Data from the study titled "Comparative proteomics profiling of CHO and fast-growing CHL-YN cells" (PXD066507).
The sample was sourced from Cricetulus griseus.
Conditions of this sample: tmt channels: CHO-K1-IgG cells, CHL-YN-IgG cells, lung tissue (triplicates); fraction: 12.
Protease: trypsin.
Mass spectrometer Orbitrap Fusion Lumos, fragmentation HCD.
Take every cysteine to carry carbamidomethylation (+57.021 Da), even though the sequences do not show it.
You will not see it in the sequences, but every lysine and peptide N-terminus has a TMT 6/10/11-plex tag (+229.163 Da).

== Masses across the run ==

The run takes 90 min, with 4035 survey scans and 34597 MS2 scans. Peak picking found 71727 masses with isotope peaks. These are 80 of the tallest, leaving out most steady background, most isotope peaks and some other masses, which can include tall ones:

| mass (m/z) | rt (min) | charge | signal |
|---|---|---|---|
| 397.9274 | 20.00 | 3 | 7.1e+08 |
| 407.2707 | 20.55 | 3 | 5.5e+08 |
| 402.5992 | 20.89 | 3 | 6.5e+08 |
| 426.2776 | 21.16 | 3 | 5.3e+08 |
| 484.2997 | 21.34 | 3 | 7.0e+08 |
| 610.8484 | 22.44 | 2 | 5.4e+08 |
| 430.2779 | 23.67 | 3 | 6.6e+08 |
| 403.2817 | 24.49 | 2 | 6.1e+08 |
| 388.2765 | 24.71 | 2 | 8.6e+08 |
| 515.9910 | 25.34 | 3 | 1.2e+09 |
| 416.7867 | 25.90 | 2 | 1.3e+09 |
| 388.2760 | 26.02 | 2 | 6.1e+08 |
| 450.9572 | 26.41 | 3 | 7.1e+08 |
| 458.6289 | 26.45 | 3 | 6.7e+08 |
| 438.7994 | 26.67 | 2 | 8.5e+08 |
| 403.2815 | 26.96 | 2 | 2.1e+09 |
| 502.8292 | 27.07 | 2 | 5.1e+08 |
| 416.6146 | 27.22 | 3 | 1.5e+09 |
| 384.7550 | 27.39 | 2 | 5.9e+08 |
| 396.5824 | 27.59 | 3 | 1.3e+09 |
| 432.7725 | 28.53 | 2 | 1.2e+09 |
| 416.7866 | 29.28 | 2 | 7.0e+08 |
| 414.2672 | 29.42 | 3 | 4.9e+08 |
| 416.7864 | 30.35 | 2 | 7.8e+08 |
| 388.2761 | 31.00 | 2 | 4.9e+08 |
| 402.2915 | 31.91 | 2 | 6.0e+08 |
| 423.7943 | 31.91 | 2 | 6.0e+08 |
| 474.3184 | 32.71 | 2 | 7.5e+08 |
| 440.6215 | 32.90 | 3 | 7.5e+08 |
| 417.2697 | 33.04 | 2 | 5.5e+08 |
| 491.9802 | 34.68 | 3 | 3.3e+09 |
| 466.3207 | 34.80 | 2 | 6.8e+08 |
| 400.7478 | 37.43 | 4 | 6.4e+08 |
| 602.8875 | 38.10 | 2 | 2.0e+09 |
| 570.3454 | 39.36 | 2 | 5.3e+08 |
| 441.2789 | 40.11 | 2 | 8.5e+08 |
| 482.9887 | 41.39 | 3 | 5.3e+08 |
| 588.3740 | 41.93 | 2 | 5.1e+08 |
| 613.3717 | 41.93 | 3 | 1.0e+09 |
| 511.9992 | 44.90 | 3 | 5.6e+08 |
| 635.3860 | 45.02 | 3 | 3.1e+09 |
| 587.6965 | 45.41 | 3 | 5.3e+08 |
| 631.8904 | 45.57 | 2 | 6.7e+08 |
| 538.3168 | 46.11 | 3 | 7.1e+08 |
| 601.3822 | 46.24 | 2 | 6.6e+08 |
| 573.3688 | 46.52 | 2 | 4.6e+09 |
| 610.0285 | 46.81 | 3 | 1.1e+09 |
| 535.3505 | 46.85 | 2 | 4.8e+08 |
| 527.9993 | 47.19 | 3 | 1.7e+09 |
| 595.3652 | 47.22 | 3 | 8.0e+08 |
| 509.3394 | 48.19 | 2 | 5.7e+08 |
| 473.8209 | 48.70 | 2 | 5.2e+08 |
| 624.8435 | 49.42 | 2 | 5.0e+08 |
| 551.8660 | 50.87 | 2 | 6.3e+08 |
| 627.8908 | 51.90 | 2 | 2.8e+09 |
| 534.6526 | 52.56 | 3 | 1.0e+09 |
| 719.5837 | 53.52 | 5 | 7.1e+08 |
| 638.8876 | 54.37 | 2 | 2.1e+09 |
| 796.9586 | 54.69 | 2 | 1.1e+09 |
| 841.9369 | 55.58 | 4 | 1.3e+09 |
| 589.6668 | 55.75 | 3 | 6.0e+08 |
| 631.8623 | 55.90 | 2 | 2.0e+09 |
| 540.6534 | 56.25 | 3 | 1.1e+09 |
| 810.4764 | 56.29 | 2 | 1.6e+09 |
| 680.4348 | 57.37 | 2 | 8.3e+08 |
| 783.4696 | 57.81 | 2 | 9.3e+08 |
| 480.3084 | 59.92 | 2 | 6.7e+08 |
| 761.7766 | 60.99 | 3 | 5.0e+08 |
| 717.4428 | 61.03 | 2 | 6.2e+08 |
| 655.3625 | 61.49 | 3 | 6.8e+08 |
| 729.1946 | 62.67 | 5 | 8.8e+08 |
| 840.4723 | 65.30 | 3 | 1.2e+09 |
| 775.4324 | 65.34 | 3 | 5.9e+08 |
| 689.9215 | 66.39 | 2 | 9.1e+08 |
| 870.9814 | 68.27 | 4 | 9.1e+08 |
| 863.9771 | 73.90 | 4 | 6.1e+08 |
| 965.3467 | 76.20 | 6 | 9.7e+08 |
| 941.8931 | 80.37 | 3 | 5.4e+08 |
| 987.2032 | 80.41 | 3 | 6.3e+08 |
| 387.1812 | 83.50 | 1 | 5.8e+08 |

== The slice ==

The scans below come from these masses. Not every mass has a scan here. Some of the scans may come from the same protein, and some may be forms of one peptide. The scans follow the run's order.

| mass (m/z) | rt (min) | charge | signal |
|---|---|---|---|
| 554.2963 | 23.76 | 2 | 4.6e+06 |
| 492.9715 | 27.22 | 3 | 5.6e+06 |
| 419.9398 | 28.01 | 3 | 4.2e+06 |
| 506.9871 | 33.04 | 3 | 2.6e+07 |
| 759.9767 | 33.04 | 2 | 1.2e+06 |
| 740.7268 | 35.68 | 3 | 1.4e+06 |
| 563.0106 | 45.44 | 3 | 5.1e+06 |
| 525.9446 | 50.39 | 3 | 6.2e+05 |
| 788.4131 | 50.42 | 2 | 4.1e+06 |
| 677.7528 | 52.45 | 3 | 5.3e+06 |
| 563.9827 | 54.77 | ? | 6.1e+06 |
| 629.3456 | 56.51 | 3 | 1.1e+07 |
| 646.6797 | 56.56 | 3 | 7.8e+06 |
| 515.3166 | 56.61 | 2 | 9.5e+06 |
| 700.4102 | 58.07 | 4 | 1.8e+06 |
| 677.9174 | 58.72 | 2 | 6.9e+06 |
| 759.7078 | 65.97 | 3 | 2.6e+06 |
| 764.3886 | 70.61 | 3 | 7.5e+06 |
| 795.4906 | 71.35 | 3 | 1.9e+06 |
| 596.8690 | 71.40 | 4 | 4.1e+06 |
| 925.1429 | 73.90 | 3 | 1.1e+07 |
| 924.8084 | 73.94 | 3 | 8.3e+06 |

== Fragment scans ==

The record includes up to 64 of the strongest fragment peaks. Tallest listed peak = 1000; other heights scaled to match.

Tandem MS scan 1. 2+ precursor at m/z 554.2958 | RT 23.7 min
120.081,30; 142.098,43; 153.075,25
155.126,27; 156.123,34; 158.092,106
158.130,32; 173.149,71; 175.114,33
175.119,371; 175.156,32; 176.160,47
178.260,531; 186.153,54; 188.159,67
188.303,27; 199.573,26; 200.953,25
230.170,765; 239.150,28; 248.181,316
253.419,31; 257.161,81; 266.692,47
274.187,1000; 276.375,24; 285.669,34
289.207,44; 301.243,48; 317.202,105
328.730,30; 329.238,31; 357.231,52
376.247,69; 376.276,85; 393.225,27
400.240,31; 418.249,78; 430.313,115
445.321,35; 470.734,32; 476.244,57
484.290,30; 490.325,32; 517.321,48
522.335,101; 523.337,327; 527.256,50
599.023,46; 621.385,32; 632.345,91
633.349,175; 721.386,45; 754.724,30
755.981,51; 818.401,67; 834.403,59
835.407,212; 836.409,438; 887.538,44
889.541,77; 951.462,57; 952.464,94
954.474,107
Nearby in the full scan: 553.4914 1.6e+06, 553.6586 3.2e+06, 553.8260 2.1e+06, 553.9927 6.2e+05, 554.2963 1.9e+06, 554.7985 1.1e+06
Possible identities:
  STVDSDVR	99%
From: Ankycorbin isoform X1 (Rai14, A0A9J7J9M1)
Ions assigned: y2 (274.187); whole tag (230.170); y1 (175.119); y1-NH3 (158.092); b1 (317.202); b4 (632.345); y2-NH3 (257.161); b2 (418.249); b6 (834.403); y4 (476.244); b3 (517.321); a1 (289.207); b2-H2O (400.240)

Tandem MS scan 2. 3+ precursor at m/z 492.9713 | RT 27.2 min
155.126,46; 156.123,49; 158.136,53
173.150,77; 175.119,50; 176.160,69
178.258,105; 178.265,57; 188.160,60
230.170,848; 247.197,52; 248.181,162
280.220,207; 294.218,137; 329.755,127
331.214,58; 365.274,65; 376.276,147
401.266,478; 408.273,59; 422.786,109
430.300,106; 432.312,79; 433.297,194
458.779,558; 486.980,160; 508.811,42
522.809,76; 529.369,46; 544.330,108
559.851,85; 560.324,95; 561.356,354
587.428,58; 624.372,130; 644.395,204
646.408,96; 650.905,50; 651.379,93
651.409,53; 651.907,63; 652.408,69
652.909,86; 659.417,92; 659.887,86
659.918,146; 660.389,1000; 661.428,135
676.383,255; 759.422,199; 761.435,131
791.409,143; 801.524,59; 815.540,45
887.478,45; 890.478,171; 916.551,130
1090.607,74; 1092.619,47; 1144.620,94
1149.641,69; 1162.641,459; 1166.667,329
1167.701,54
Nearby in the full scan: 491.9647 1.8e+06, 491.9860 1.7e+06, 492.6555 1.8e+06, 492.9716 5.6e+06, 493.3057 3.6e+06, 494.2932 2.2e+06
Possible identities:
  KVDDQGK	99%
From: Phosphoglycerate mutase (Bpgm, G3IE24)
Ions assigned: whole tag (230.170); b4++ (458.779); b3++ (401.266); y3 (561.356); y4 (676.383); y2 (433.297); y6 (890.478); y1 (376.276); y5 (791.409); b1++ (294.218); b4 (916.551); y3-NH3 (544.330); b5++ (522.809); b3 (801.524); b1 (587.428)

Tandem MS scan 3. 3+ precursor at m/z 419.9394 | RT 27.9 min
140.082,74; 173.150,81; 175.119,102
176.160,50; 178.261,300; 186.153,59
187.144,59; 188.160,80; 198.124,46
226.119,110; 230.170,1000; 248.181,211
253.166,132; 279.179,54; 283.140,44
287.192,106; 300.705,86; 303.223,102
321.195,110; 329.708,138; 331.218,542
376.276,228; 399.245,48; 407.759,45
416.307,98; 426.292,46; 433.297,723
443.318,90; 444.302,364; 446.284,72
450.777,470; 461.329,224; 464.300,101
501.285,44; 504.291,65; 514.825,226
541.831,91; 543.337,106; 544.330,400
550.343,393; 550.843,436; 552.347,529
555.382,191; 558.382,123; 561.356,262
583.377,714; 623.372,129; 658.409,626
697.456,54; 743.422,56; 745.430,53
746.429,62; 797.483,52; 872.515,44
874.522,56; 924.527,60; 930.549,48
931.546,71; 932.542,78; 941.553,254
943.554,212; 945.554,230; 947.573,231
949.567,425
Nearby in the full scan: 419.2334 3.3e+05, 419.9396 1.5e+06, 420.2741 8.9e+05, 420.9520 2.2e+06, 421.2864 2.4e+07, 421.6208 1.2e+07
Possible identities:
  TLRPQGK	99%
From: Lipase maturation factor (Lmf2, A0A8C2MQ27)
Ions assigned: whole tag (230.170); y2 (433.297); b3-NH3 (583.377); y4 (658.409); b1 (331.218); y3-NH3 (544.330); b2 (444.302); y3 (561.356); y1 (376.276); y4++ (329.708); y4-NH3++ (321.195); a1 (303.223); y6++ (464.300); a2 (416.307); b3++ (300.705); b4 (697.456); y5-NH3 (797.483); y5-NH3++ (399.245); b2-H2O (426.292); y5++ (407.759); internal PQG (283.140)

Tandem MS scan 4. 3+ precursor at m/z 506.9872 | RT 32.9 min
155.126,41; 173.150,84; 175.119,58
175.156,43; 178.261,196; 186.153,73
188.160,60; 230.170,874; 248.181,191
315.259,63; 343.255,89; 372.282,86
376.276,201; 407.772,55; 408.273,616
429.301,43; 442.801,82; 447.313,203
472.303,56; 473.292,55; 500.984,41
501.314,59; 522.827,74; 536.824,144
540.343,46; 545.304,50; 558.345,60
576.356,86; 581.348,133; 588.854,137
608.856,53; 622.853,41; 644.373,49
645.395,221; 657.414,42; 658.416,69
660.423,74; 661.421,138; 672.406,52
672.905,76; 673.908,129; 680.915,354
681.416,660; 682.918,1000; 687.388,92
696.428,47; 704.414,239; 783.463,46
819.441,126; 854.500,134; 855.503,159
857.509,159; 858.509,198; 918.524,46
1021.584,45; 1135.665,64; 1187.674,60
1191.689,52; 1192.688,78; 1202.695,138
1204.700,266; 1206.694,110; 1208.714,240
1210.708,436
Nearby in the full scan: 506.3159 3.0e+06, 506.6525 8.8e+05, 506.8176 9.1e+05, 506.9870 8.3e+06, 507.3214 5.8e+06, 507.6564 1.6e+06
Possible identities:
  LKDQEAK	99%
From: peptidylprolyl isomerase (Fkbp9, G3HMQ0)
Ions assigned: whole tag (230.170); b3++ (408.273); y4 (704.414); y2 (447.313); y1 (376.276); b5++ (536.824); y6++ (588.854); y5 (819.441); y4-NH3 (687.388); b1 (343.255); y3 (576.356); a1 (315.259); y3-H2O (558.345); p-NH3+++ (501.314); b4++ (472.303); y2-H2O (429.301); p-H2O+++ (500.984)

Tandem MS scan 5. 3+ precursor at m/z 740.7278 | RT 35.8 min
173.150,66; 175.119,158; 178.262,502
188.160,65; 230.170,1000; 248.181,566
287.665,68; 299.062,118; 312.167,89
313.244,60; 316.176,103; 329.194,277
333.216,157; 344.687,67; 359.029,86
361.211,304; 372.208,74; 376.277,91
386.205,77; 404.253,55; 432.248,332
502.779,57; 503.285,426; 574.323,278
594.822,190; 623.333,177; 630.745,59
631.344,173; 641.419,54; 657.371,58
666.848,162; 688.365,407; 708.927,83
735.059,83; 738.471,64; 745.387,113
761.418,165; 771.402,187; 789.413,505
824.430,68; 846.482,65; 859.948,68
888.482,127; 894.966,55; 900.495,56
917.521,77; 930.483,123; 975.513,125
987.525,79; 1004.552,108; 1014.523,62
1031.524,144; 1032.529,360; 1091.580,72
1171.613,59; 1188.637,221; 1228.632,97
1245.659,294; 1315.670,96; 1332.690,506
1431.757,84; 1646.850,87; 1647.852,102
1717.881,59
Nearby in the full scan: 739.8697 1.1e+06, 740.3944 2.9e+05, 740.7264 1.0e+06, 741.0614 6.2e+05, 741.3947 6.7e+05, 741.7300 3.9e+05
Possible identities:
  MAAAGGTVSGPSSACKPGR	99%
From: E3 ubiquitin-protein ligase (A0A8C2N3Y1)
Ions assigned: whole tag (230.170); y11 (1332.690); b7 (789.413); b3 (503.285); b6 (688.365); b10 (1032.529); b2 (432.248); b1 (361.211); y10 (1245.659); b4 (574.323); y3 (329.194); y9 (1188.637); y9++ (594.822); b7-H2O (771.402); y10++ (623.333); b5 (631.344); a7 (761.418); y11++ (666.848); y1 (175.119); a1 (333.216); b8 (888.482); b9 (975.513); y18++ (930.483); y7 (1004.552); y15 iso1 (1647.852); y10-NH3 (1228.632); y11-NH3 (1315.670); y3-NH3 (312.167); y15 (1646.850); y12 (1431.757); y7-NH3 (987.525); y6 (917.521); y8 (1091.580); y5 (846.482); b10-H2O (1014.523); y9-NH3 (1171.613); y16 (1717.881); y7++ (502.779); y6-NH3 (900.495); a2 (404.253); y17++ (894.966)

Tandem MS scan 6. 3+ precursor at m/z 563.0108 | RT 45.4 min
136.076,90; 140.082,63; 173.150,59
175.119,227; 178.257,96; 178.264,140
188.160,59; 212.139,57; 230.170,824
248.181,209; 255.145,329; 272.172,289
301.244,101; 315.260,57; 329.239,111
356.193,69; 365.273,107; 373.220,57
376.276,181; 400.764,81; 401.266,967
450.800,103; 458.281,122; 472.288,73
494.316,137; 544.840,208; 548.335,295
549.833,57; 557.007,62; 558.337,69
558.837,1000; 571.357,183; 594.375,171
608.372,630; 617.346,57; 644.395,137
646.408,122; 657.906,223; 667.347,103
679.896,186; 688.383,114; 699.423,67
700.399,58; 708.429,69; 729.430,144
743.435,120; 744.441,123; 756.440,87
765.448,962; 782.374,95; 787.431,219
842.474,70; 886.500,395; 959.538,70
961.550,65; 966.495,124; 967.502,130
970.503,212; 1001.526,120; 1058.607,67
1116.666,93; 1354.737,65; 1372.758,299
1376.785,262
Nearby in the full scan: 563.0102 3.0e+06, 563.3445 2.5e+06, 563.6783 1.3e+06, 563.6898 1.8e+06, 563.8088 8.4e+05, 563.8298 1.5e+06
Possible identities:
  VKDVSEVVTPR	99%
From: Complement C2 (H671_1g2773, A0A061IN60)
Ions assigned: b6++ (558.837); b3++ (401.266); whole tag (230.170); b7++ (608.372); y8 (886.500); y2-NH3 (255.145); y2 (272.172); y1 (175.119); b8++ (657.906); y7 (787.431); y10++ (679.896); y5 (571.357); b5++ (494.316); y9 (1001.526); b1 (329.239); b4++ (450.800); a1 (301.244); b6 (1116.666); y4 (472.288); b9++ (708.429); y3-NH3 (356.193); b9-H2O++ (699.423); p-H2O+++ (557.007); y6 (700.399); y3 (373.220); b6-H2O++ (549.833)

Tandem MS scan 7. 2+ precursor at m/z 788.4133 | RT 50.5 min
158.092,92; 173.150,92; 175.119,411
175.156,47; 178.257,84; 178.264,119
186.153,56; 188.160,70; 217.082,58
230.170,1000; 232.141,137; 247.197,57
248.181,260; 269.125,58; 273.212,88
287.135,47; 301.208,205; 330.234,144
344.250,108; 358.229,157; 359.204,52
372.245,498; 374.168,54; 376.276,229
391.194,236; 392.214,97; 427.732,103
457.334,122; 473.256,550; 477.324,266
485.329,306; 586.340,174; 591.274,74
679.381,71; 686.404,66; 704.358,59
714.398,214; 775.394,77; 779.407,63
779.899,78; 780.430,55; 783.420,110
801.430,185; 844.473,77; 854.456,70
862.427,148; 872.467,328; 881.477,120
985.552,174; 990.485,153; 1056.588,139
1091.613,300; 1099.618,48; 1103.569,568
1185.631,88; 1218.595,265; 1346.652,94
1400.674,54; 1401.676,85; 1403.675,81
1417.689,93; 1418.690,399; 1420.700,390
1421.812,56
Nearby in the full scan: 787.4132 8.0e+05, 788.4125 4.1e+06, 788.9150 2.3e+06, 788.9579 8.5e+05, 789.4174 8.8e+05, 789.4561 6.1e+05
Possible identities:
  QDLQSALAESER	99%
From: Ankycorbin isoform X1 (Rai14, A0A9J7J9M1)
Ions assigned: whole tag (230.170); y10 (1103.569); b2 (473.256); y1 (175.119); b6 (872.467); y11 (1218.595); y3 (391.194); b4 (714.398); b5 (801.430); b7 (985.552); b3 (586.340); b1 (358.229); y9 (990.485); y8 (862.427); a1 (330.234); b8 (1056.588); b5-H2O (783.420); y1-NH3 (158.092); b9 (1185.631); p-NH3++ (779.899); y7 (775.394); a6 (844.473); y5 (591.274); b6-H2O (854.456); a4 (686.404); p-H2O++ (779.407); y6 (704.358); internal ES (217.082); y3-NH3 (374.168); y2-NH3 (287.135)
Likely co-fragmented peptide: AALPLTTSDTK, charge 2, m/z 788.47; its peaks: b2 (372.245); y1 (376.276); y2 (477.324); b3 (485.329); y4 (679.381); y5 (780.430); y6 (881.477); y8 (1091.613); b9 (1099.618)

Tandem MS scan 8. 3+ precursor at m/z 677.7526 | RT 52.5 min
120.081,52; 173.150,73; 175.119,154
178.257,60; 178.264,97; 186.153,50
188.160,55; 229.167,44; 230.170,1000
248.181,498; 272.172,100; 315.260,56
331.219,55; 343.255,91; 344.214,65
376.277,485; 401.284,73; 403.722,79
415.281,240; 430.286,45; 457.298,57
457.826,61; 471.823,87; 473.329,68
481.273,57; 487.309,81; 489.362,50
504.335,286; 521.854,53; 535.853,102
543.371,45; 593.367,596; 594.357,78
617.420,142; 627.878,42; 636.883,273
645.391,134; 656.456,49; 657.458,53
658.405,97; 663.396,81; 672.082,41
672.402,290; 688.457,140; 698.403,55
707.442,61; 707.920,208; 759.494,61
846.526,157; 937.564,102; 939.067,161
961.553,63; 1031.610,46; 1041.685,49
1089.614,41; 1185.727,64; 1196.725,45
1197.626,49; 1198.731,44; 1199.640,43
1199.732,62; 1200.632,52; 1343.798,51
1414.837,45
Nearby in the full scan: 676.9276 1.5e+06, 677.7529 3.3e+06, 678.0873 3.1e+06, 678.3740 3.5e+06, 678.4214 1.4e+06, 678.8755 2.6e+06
Possible identities:
  LKELQDSAAIQK	99%
From: Monoacylglycerol lipase ABHD6 (Abhd6, A0A9J7F095)
Ions assigned: whole tag (230.170); b6++ (593.367); y1 (376.277); b8++ (672.402); y2 (504.335); b7++ (636.883); b3++ (415.281); b9++ (707.920); y6 (846.526); y3 (617.420); y4 (688.457); b5++ (535.853); b1 (343.255); b4++ (471.823); b8-H2O++ (663.396); y2-NH3 (487.309); b6 (1185.727); y7 (961.553); y5 (759.494); a1 (315.260); b8 (1343.798); b9 (1414.837); b7-H2O++ (627.878); y8 (1089.614); p-NH3+++ (672.082)

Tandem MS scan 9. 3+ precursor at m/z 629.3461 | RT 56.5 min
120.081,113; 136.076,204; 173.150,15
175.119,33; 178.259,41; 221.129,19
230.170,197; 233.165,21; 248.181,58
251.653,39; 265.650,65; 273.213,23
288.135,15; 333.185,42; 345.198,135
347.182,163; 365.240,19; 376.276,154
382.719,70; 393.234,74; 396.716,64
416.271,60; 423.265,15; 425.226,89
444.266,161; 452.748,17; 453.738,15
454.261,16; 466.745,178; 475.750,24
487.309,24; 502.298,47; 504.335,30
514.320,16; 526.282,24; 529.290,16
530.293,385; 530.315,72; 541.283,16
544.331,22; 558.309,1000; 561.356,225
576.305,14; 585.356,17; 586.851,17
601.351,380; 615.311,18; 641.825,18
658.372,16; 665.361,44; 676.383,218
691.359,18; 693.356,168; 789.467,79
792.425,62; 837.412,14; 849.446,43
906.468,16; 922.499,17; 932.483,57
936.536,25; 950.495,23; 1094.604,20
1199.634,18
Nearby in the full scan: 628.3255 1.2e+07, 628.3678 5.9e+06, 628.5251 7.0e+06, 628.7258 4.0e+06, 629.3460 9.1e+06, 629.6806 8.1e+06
Possible identities:
  YHYVGTFLDGQK	99%
From: peptidylprolyl isomerase (Fkbp9, G3HMQ0)
Ions assigned: b2 (530.293); y3 (561.356); y4 (676.383); imm Y (136.076); whole tag (230.170); b6-H2O++ (466.745); b3 (693.356); b3++ (347.182); y1 (376.276); imm F (120.081); b5++ (425.226); y5 (789.467); b1 (393.234); b2++ (265.650); b4++ (396.716); b4 (792.425); b6-H2O (932.483); a2 (502.298); a3 (665.361); b5 (849.446); y2 (504.335); y6 (936.536); y2-NH3 (487.309); b6++ (475.750); b6 (950.495); y3-NH3 (544.331); y8 (1094.604); a1 (365.240); a6 (922.499); y4-H2O (658.372)

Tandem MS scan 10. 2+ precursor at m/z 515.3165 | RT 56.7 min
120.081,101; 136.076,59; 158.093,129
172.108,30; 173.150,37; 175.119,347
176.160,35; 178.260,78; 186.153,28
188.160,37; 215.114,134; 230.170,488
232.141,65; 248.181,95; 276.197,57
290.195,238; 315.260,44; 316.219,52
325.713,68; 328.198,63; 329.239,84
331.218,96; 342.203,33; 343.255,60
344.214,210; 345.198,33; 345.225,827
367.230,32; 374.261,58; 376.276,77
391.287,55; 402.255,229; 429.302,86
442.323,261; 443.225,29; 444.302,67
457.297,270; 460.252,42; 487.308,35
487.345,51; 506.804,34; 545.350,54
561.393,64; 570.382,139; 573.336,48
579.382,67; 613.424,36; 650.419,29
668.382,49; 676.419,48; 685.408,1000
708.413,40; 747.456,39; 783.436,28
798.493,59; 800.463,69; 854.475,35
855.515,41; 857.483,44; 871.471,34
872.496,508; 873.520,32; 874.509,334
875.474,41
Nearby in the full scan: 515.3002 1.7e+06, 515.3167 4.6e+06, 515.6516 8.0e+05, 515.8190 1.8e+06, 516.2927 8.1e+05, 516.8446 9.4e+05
Possible identities:
  NLLDIGR	90%
From: Complement C2 (H671_1g2773, A0A061IN60)
Ions assigned: b4 (685.408); y3 (345.225); whole tag (230.170); y1 (175.119); b2 (457.297); b1 (344.214); b3 (570.382); y2-NH3 (215.114); y1-NH3 (158.093); a2 (429.302); y2 (232.141); y3-NH3 (328.198); b5 (798.493); a1 (316.219); b4-NH3 (668.382); y5 (573.336); y4 (460.252); b6 (855.515); p-NH3++ (506.804); internal LLD (342.203); y4-NH3 (443.225)

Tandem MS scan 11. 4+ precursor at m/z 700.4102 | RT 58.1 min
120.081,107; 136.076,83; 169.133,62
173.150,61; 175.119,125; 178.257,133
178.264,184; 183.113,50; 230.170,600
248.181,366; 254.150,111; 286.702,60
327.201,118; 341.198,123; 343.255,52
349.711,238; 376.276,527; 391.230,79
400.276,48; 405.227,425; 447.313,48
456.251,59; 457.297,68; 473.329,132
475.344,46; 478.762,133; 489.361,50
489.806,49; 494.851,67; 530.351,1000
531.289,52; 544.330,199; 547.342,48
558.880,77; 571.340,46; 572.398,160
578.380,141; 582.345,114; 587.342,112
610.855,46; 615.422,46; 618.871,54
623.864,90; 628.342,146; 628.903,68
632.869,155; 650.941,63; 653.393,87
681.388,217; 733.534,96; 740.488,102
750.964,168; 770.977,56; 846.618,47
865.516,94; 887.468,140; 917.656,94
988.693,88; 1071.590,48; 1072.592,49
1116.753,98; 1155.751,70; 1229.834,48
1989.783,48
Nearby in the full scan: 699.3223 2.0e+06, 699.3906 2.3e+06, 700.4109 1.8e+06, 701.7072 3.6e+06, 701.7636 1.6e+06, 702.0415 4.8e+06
Possible identities:
  AVGSHQFLGDQEAIQAAIKK	99%
From: Phosphoglycerate mutase (Bpgm, G3IE24)
Ions assigned: whole tag (230.170); y1 (376.276); b6++ (405.227); b5 (681.388); b4 (544.330); b7++ (478.762); b5++ (341.198); imm F (120.081); y6 (1116.753); y2 (733.534); y12++ (865.516); y4 (917.656); y5 (988.693); a5 (653.393); y6++ (558.880); b3 (457.297); y5++ (494.851); y8++ (650.941); y10-NH3++ (770.977); y7 (1229.834); b2 (400.276); y3 (846.618); y7++ (615.422)

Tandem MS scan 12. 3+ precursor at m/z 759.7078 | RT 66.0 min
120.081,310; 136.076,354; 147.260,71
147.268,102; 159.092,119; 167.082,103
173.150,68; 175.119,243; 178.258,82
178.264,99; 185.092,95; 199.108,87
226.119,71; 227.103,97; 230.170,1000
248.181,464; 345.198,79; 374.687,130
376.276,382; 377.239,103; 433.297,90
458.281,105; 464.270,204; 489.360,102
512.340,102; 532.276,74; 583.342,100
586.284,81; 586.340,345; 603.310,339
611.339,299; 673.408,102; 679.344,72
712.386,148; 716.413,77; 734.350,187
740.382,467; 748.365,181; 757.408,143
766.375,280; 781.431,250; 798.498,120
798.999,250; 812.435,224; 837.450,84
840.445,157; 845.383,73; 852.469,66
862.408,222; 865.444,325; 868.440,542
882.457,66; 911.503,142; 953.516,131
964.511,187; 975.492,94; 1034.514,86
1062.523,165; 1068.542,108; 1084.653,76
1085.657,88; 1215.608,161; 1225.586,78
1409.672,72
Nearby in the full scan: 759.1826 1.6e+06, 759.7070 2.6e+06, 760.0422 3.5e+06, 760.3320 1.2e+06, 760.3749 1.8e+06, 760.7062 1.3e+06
Possible identities:
  FSFEQPSYSLQMPTTER	99%
From: Caspase-1 (LOC100759171, A0A8C2LN56)
Ions assigned: whole tag (230.170); b5 (868.440); b4 (740.382); imm Y (136.076); y5 (603.310); imm F (120.081); b3 (611.339); y1 (175.119); y7 (862.408); b2 (464.270); y6 (734.350); y9 (1062.523); a5 (840.445); a4 (712.386); b1 (377.239); a3 (583.342); y8 (975.492); b7-H2O (1034.514); y5-NH3 (586.284); y10 (1225.586); y7-NH3 (845.383); y12 (1409.672)
Likely co-fragmented peptide: DIQPEVLEATIPGKPGAELQLK, charge 4, m/z 759.20; its peaks: y1 (376.276); b2 (458.281); y2 (489.360); b3 (586.340); b5 (812.435); b6 (911.503); y8 (1084.653)

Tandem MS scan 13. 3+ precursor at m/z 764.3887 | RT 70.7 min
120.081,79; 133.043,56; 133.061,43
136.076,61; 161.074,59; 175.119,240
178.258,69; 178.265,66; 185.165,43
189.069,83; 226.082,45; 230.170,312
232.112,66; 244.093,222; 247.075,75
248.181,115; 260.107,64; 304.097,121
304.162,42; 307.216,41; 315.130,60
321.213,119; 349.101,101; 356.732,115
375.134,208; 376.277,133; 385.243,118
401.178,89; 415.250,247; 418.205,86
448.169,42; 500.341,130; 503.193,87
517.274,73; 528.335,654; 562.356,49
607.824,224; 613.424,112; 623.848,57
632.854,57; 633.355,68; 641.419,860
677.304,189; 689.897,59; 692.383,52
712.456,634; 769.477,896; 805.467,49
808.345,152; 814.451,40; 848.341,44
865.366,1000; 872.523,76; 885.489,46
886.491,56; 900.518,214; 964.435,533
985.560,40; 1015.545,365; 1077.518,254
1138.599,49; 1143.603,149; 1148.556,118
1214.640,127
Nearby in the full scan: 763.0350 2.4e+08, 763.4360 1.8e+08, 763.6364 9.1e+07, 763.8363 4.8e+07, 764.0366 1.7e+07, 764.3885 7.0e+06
Possible identities:
  GQLIAGMDQALVGMCVNER	99%
From: peptidylprolyl isomerase (Fkbp9, G3HMQ0)
Ions assigned: y7 (865.366); b6 (769.477); b4 (641.419); b3 (528.335); b5 (712.456); y8 (964.435); b8 (1015.545); whole tag (230.170); y9 (1077.518); b2 (415.250); y1 (175.119); internal DQ (244.093); b7 (900.518); internal MDQ (375.134); y5 (677.304); y6 (808.345); b9 (1143.603); a3 (500.341); b10 (1214.640); internal GMD (304.097); y10 (1148.556); a4 (613.424); internal GMC (349.101); y3-NH3 (401.178); internal CVNE (503.193); y3 (418.205); internal GM (189.069); a7 (872.523); internal MD (247.075); y4 (517.274); internal CV-CO (232.112); internal CV (260.107); internal DQA (315.130); internal GM-CO (161.074); imm C(cam) (133.043); y7-NH3 (848.341); internal VGMC (448.169); y2 (304.162)

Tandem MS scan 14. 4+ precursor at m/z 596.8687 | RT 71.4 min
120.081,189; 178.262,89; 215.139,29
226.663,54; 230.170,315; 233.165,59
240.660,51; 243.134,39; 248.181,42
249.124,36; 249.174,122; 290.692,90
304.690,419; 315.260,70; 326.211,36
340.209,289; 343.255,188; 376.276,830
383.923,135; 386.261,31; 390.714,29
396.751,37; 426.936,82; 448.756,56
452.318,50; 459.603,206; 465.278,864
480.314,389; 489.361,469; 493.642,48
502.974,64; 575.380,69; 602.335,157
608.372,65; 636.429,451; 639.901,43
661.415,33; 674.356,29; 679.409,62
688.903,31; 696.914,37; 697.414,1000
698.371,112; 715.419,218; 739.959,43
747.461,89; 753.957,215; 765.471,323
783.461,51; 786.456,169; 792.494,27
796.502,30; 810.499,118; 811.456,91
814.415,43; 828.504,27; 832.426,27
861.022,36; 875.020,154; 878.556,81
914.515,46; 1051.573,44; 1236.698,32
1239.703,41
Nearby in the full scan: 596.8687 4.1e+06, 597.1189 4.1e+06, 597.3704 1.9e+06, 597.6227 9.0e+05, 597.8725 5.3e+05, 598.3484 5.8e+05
Possible identities:
  IHQALKEDILEFIK	99%
From: Cullin-5 (Cul5, A0A8C2N202)
Ions assigned: b8++ (697.414); b8+++ (465.278); y1 (376.276); y2 (489.361); y3 (636.429); b3++ (304.690); b2 (480.314); y4 (765.471); whole tag (230.170); b4++ (340.209); internal LKED (715.419); b9++ (753.957); imm F (120.081); b1 (343.255); internal KED (602.335); b11++ (875.020); b6+++ (383.923); b10++ (810.499); y4-H2O (747.461); b7+++ (426.936); y5 (878.556); a1 (315.260); b6++ (575.380); b3 (608.372); b9+++ (502.974); b4 (679.409); b2++ (240.660); a2 (452.318); b7++ (639.901); internal LE (243.134); b5++ (396.751); b8-NH3++ (688.903); internal LE-CO (215.139); b5 (792.494)

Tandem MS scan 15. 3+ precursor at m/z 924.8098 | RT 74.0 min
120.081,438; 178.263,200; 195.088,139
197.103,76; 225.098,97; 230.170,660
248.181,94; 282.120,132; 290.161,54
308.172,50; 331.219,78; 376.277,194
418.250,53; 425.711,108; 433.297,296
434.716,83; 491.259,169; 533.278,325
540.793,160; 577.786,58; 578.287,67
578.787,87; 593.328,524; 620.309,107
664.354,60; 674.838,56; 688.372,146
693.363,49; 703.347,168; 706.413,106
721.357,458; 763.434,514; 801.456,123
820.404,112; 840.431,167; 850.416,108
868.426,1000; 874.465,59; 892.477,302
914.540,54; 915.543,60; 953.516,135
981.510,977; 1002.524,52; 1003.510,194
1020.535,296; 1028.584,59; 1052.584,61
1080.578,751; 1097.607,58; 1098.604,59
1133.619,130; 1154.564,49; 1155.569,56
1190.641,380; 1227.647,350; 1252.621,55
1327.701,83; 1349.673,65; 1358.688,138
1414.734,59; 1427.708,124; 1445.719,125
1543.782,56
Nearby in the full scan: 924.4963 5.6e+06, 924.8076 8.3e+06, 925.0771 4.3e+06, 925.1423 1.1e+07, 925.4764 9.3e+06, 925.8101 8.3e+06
Possible identities:
  TSDSTFLVFMSHGIQEGICGK	99%
From: Caspase-1 (LOC100759171, A0A8C2LN56)
Ions assigned: b6 (868.426); b7 (981.510); b8 (1080.578); whole tag (230.170); y3 (593.328); y5 (763.434); b5 (721.357); imm F (120.081); y9 (1190.641); b9 (1227.647); b3 (533.278); y6 (892.477); y2 (433.297); y7 (1020.535); y7-NH3 (1003.510); y1 (376.277); b5-H2O (703.347); a6 (840.431); internal HG (195.088); b10 (1358.688); a7 (953.516); internal SHG (282.120); y8 (1133.619); b11 (1445.719); b11-H2O (1427.708); b13++ (820.404); b6-H2O (850.416); b4 (620.309); y4 (706.413); internal SH (225.098); y10 (1327.701); b1 (331.219); internal SH-CO (197.103); a8 (1052.584); y10++ (664.354); y11 (1414.734); y6-H2O (874.465); b2 (418.250); y7-H2O (1002.524); internal HGI (308.172); a5 (693.363)

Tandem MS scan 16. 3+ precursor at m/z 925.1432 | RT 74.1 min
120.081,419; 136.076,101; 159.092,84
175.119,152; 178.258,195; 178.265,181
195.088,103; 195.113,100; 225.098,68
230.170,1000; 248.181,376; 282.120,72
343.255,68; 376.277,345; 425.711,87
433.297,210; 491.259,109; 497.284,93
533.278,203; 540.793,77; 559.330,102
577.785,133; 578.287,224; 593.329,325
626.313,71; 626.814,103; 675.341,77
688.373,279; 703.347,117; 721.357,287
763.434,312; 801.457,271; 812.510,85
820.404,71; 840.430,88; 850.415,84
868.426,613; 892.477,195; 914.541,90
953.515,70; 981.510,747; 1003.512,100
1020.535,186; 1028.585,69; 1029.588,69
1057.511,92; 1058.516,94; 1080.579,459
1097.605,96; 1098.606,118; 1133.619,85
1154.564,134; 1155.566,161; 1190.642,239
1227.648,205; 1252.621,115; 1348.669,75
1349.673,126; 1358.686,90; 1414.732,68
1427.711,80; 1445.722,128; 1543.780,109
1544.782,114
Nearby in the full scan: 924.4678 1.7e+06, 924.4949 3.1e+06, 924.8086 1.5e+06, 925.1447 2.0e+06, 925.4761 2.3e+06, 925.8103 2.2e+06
Possible identities:
  TSDSTFLVFMSHGIQEGICGK as its M+1 isotope	99%
From: Caspase-1 (LOC100759171, A0A8C2LN56)
Ions assigned: whole tag (230.170); b7 (981.510); b6 (868.426); b8 (1080.579); imm F (120.081); y1 (376.277); y3 (593.329); y5 (763.434); b5 (721.357); y9 (1190.642); y2 (433.297); b9 (1227.648); b3 (533.278); y6 (892.477); y7 (1020.535); b11 (1445.722); b5-H2O (703.347); internal HG (195.088); y7-NH3 (1003.512); b10 (1358.686); a6 (840.430); y8 (1133.619); b6-H2O (850.415); b11-H2O (1427.711); internal SHG (282.120); b13++ (820.404); a7 (953.515); y11 (1414.732); internal SH (225.098)

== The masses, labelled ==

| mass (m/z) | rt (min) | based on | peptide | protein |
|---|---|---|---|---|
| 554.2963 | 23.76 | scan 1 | STVDSDVR | Rai14 |
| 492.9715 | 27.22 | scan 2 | KVDDQGK | Bpgm |
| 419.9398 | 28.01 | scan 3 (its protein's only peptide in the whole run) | TLRPQGK | Lmf2 (rests on one peptide) |
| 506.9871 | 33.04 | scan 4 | LKDQEAK | Fkbp9 |
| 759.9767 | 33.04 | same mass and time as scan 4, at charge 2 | LKDQEAK | Fkbp9 |
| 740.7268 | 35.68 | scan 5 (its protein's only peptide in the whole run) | MAAAGGTVSGPSSACKPGR | E3 ubiquitin-protein ligase (A0A8C2N3Y1) (rests on one peptide) |
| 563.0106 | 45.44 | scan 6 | VKDVSEVVTPR | Complement C2 (A0A061IN60) |
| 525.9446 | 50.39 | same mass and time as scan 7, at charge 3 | QDLQSALAESER | Rai14 |
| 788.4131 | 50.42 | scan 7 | QDLQSALAESER | Rai14 |
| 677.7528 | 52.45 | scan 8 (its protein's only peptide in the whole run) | LKELQDSAAIQK | Abhd6 (rests on one peptide) |
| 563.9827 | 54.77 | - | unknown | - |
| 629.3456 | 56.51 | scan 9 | YHYVGTFLDGQK | Fkbp9 |
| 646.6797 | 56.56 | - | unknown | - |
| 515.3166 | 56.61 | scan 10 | NLLDIGR | Complement C2 (A0A061IN60) |
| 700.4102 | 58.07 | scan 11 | AVGSHQFLGDQEAIQAAIKK | Bpgm |
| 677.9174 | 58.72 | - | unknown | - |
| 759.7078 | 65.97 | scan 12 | FSFEQPSYSLQMPTTER | Caspase-1 (A0A8C2LN56) |
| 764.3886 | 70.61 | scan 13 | GQLIAGMDQALVGMCVNER | Fkbp9 |
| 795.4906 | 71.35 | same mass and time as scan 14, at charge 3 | IHQALKEDILEFIK | Cul5 |
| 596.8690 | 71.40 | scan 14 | IHQALKEDILEFIK | Cul5 |
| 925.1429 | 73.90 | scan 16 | TSDSTFLVFMSHGIQEGICGK as its M+1 isotope | Caspase-1 (A0A8C2LN56) |
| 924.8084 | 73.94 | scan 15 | TSDSTFLVFMSHGIQEGICGK | Caspase-1 (A0A8C2LN56) |

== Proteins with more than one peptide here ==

- Scans 1 and 7: 2 peptides of Ankycorbin isoform X1 (Rai14, A0A9J7J9M1). These scans cover residues 422-429 and 536-547 of its 978 residues.
- Scans 2 and 11: 2 peptides of Phosphoglycerate mutase (Bpgm, G3IE24). These scans cover residues 228-253 of its 259 residues.
- Scans 4, 9 and 13: 3 peptides of peptidylprolyl isomerase (Fkbp9, G3HMQ0). These scans cover residues 59-70, 88-106 and 560-566 of its 570 residues.
- Scans 6 and 10: 2 peptides of Complement C2 (H671_1g2773, A0A061IN60). These scans cover residues 1009-1015 and 1271-1281 of its 1366 residues.
- Scans 12, 15 and 16: 2 peptides of Caspase-1 (LOC100759171, A0A8C2LN56). These scans cover residues 225-245 and 373-389 of its 402 residues.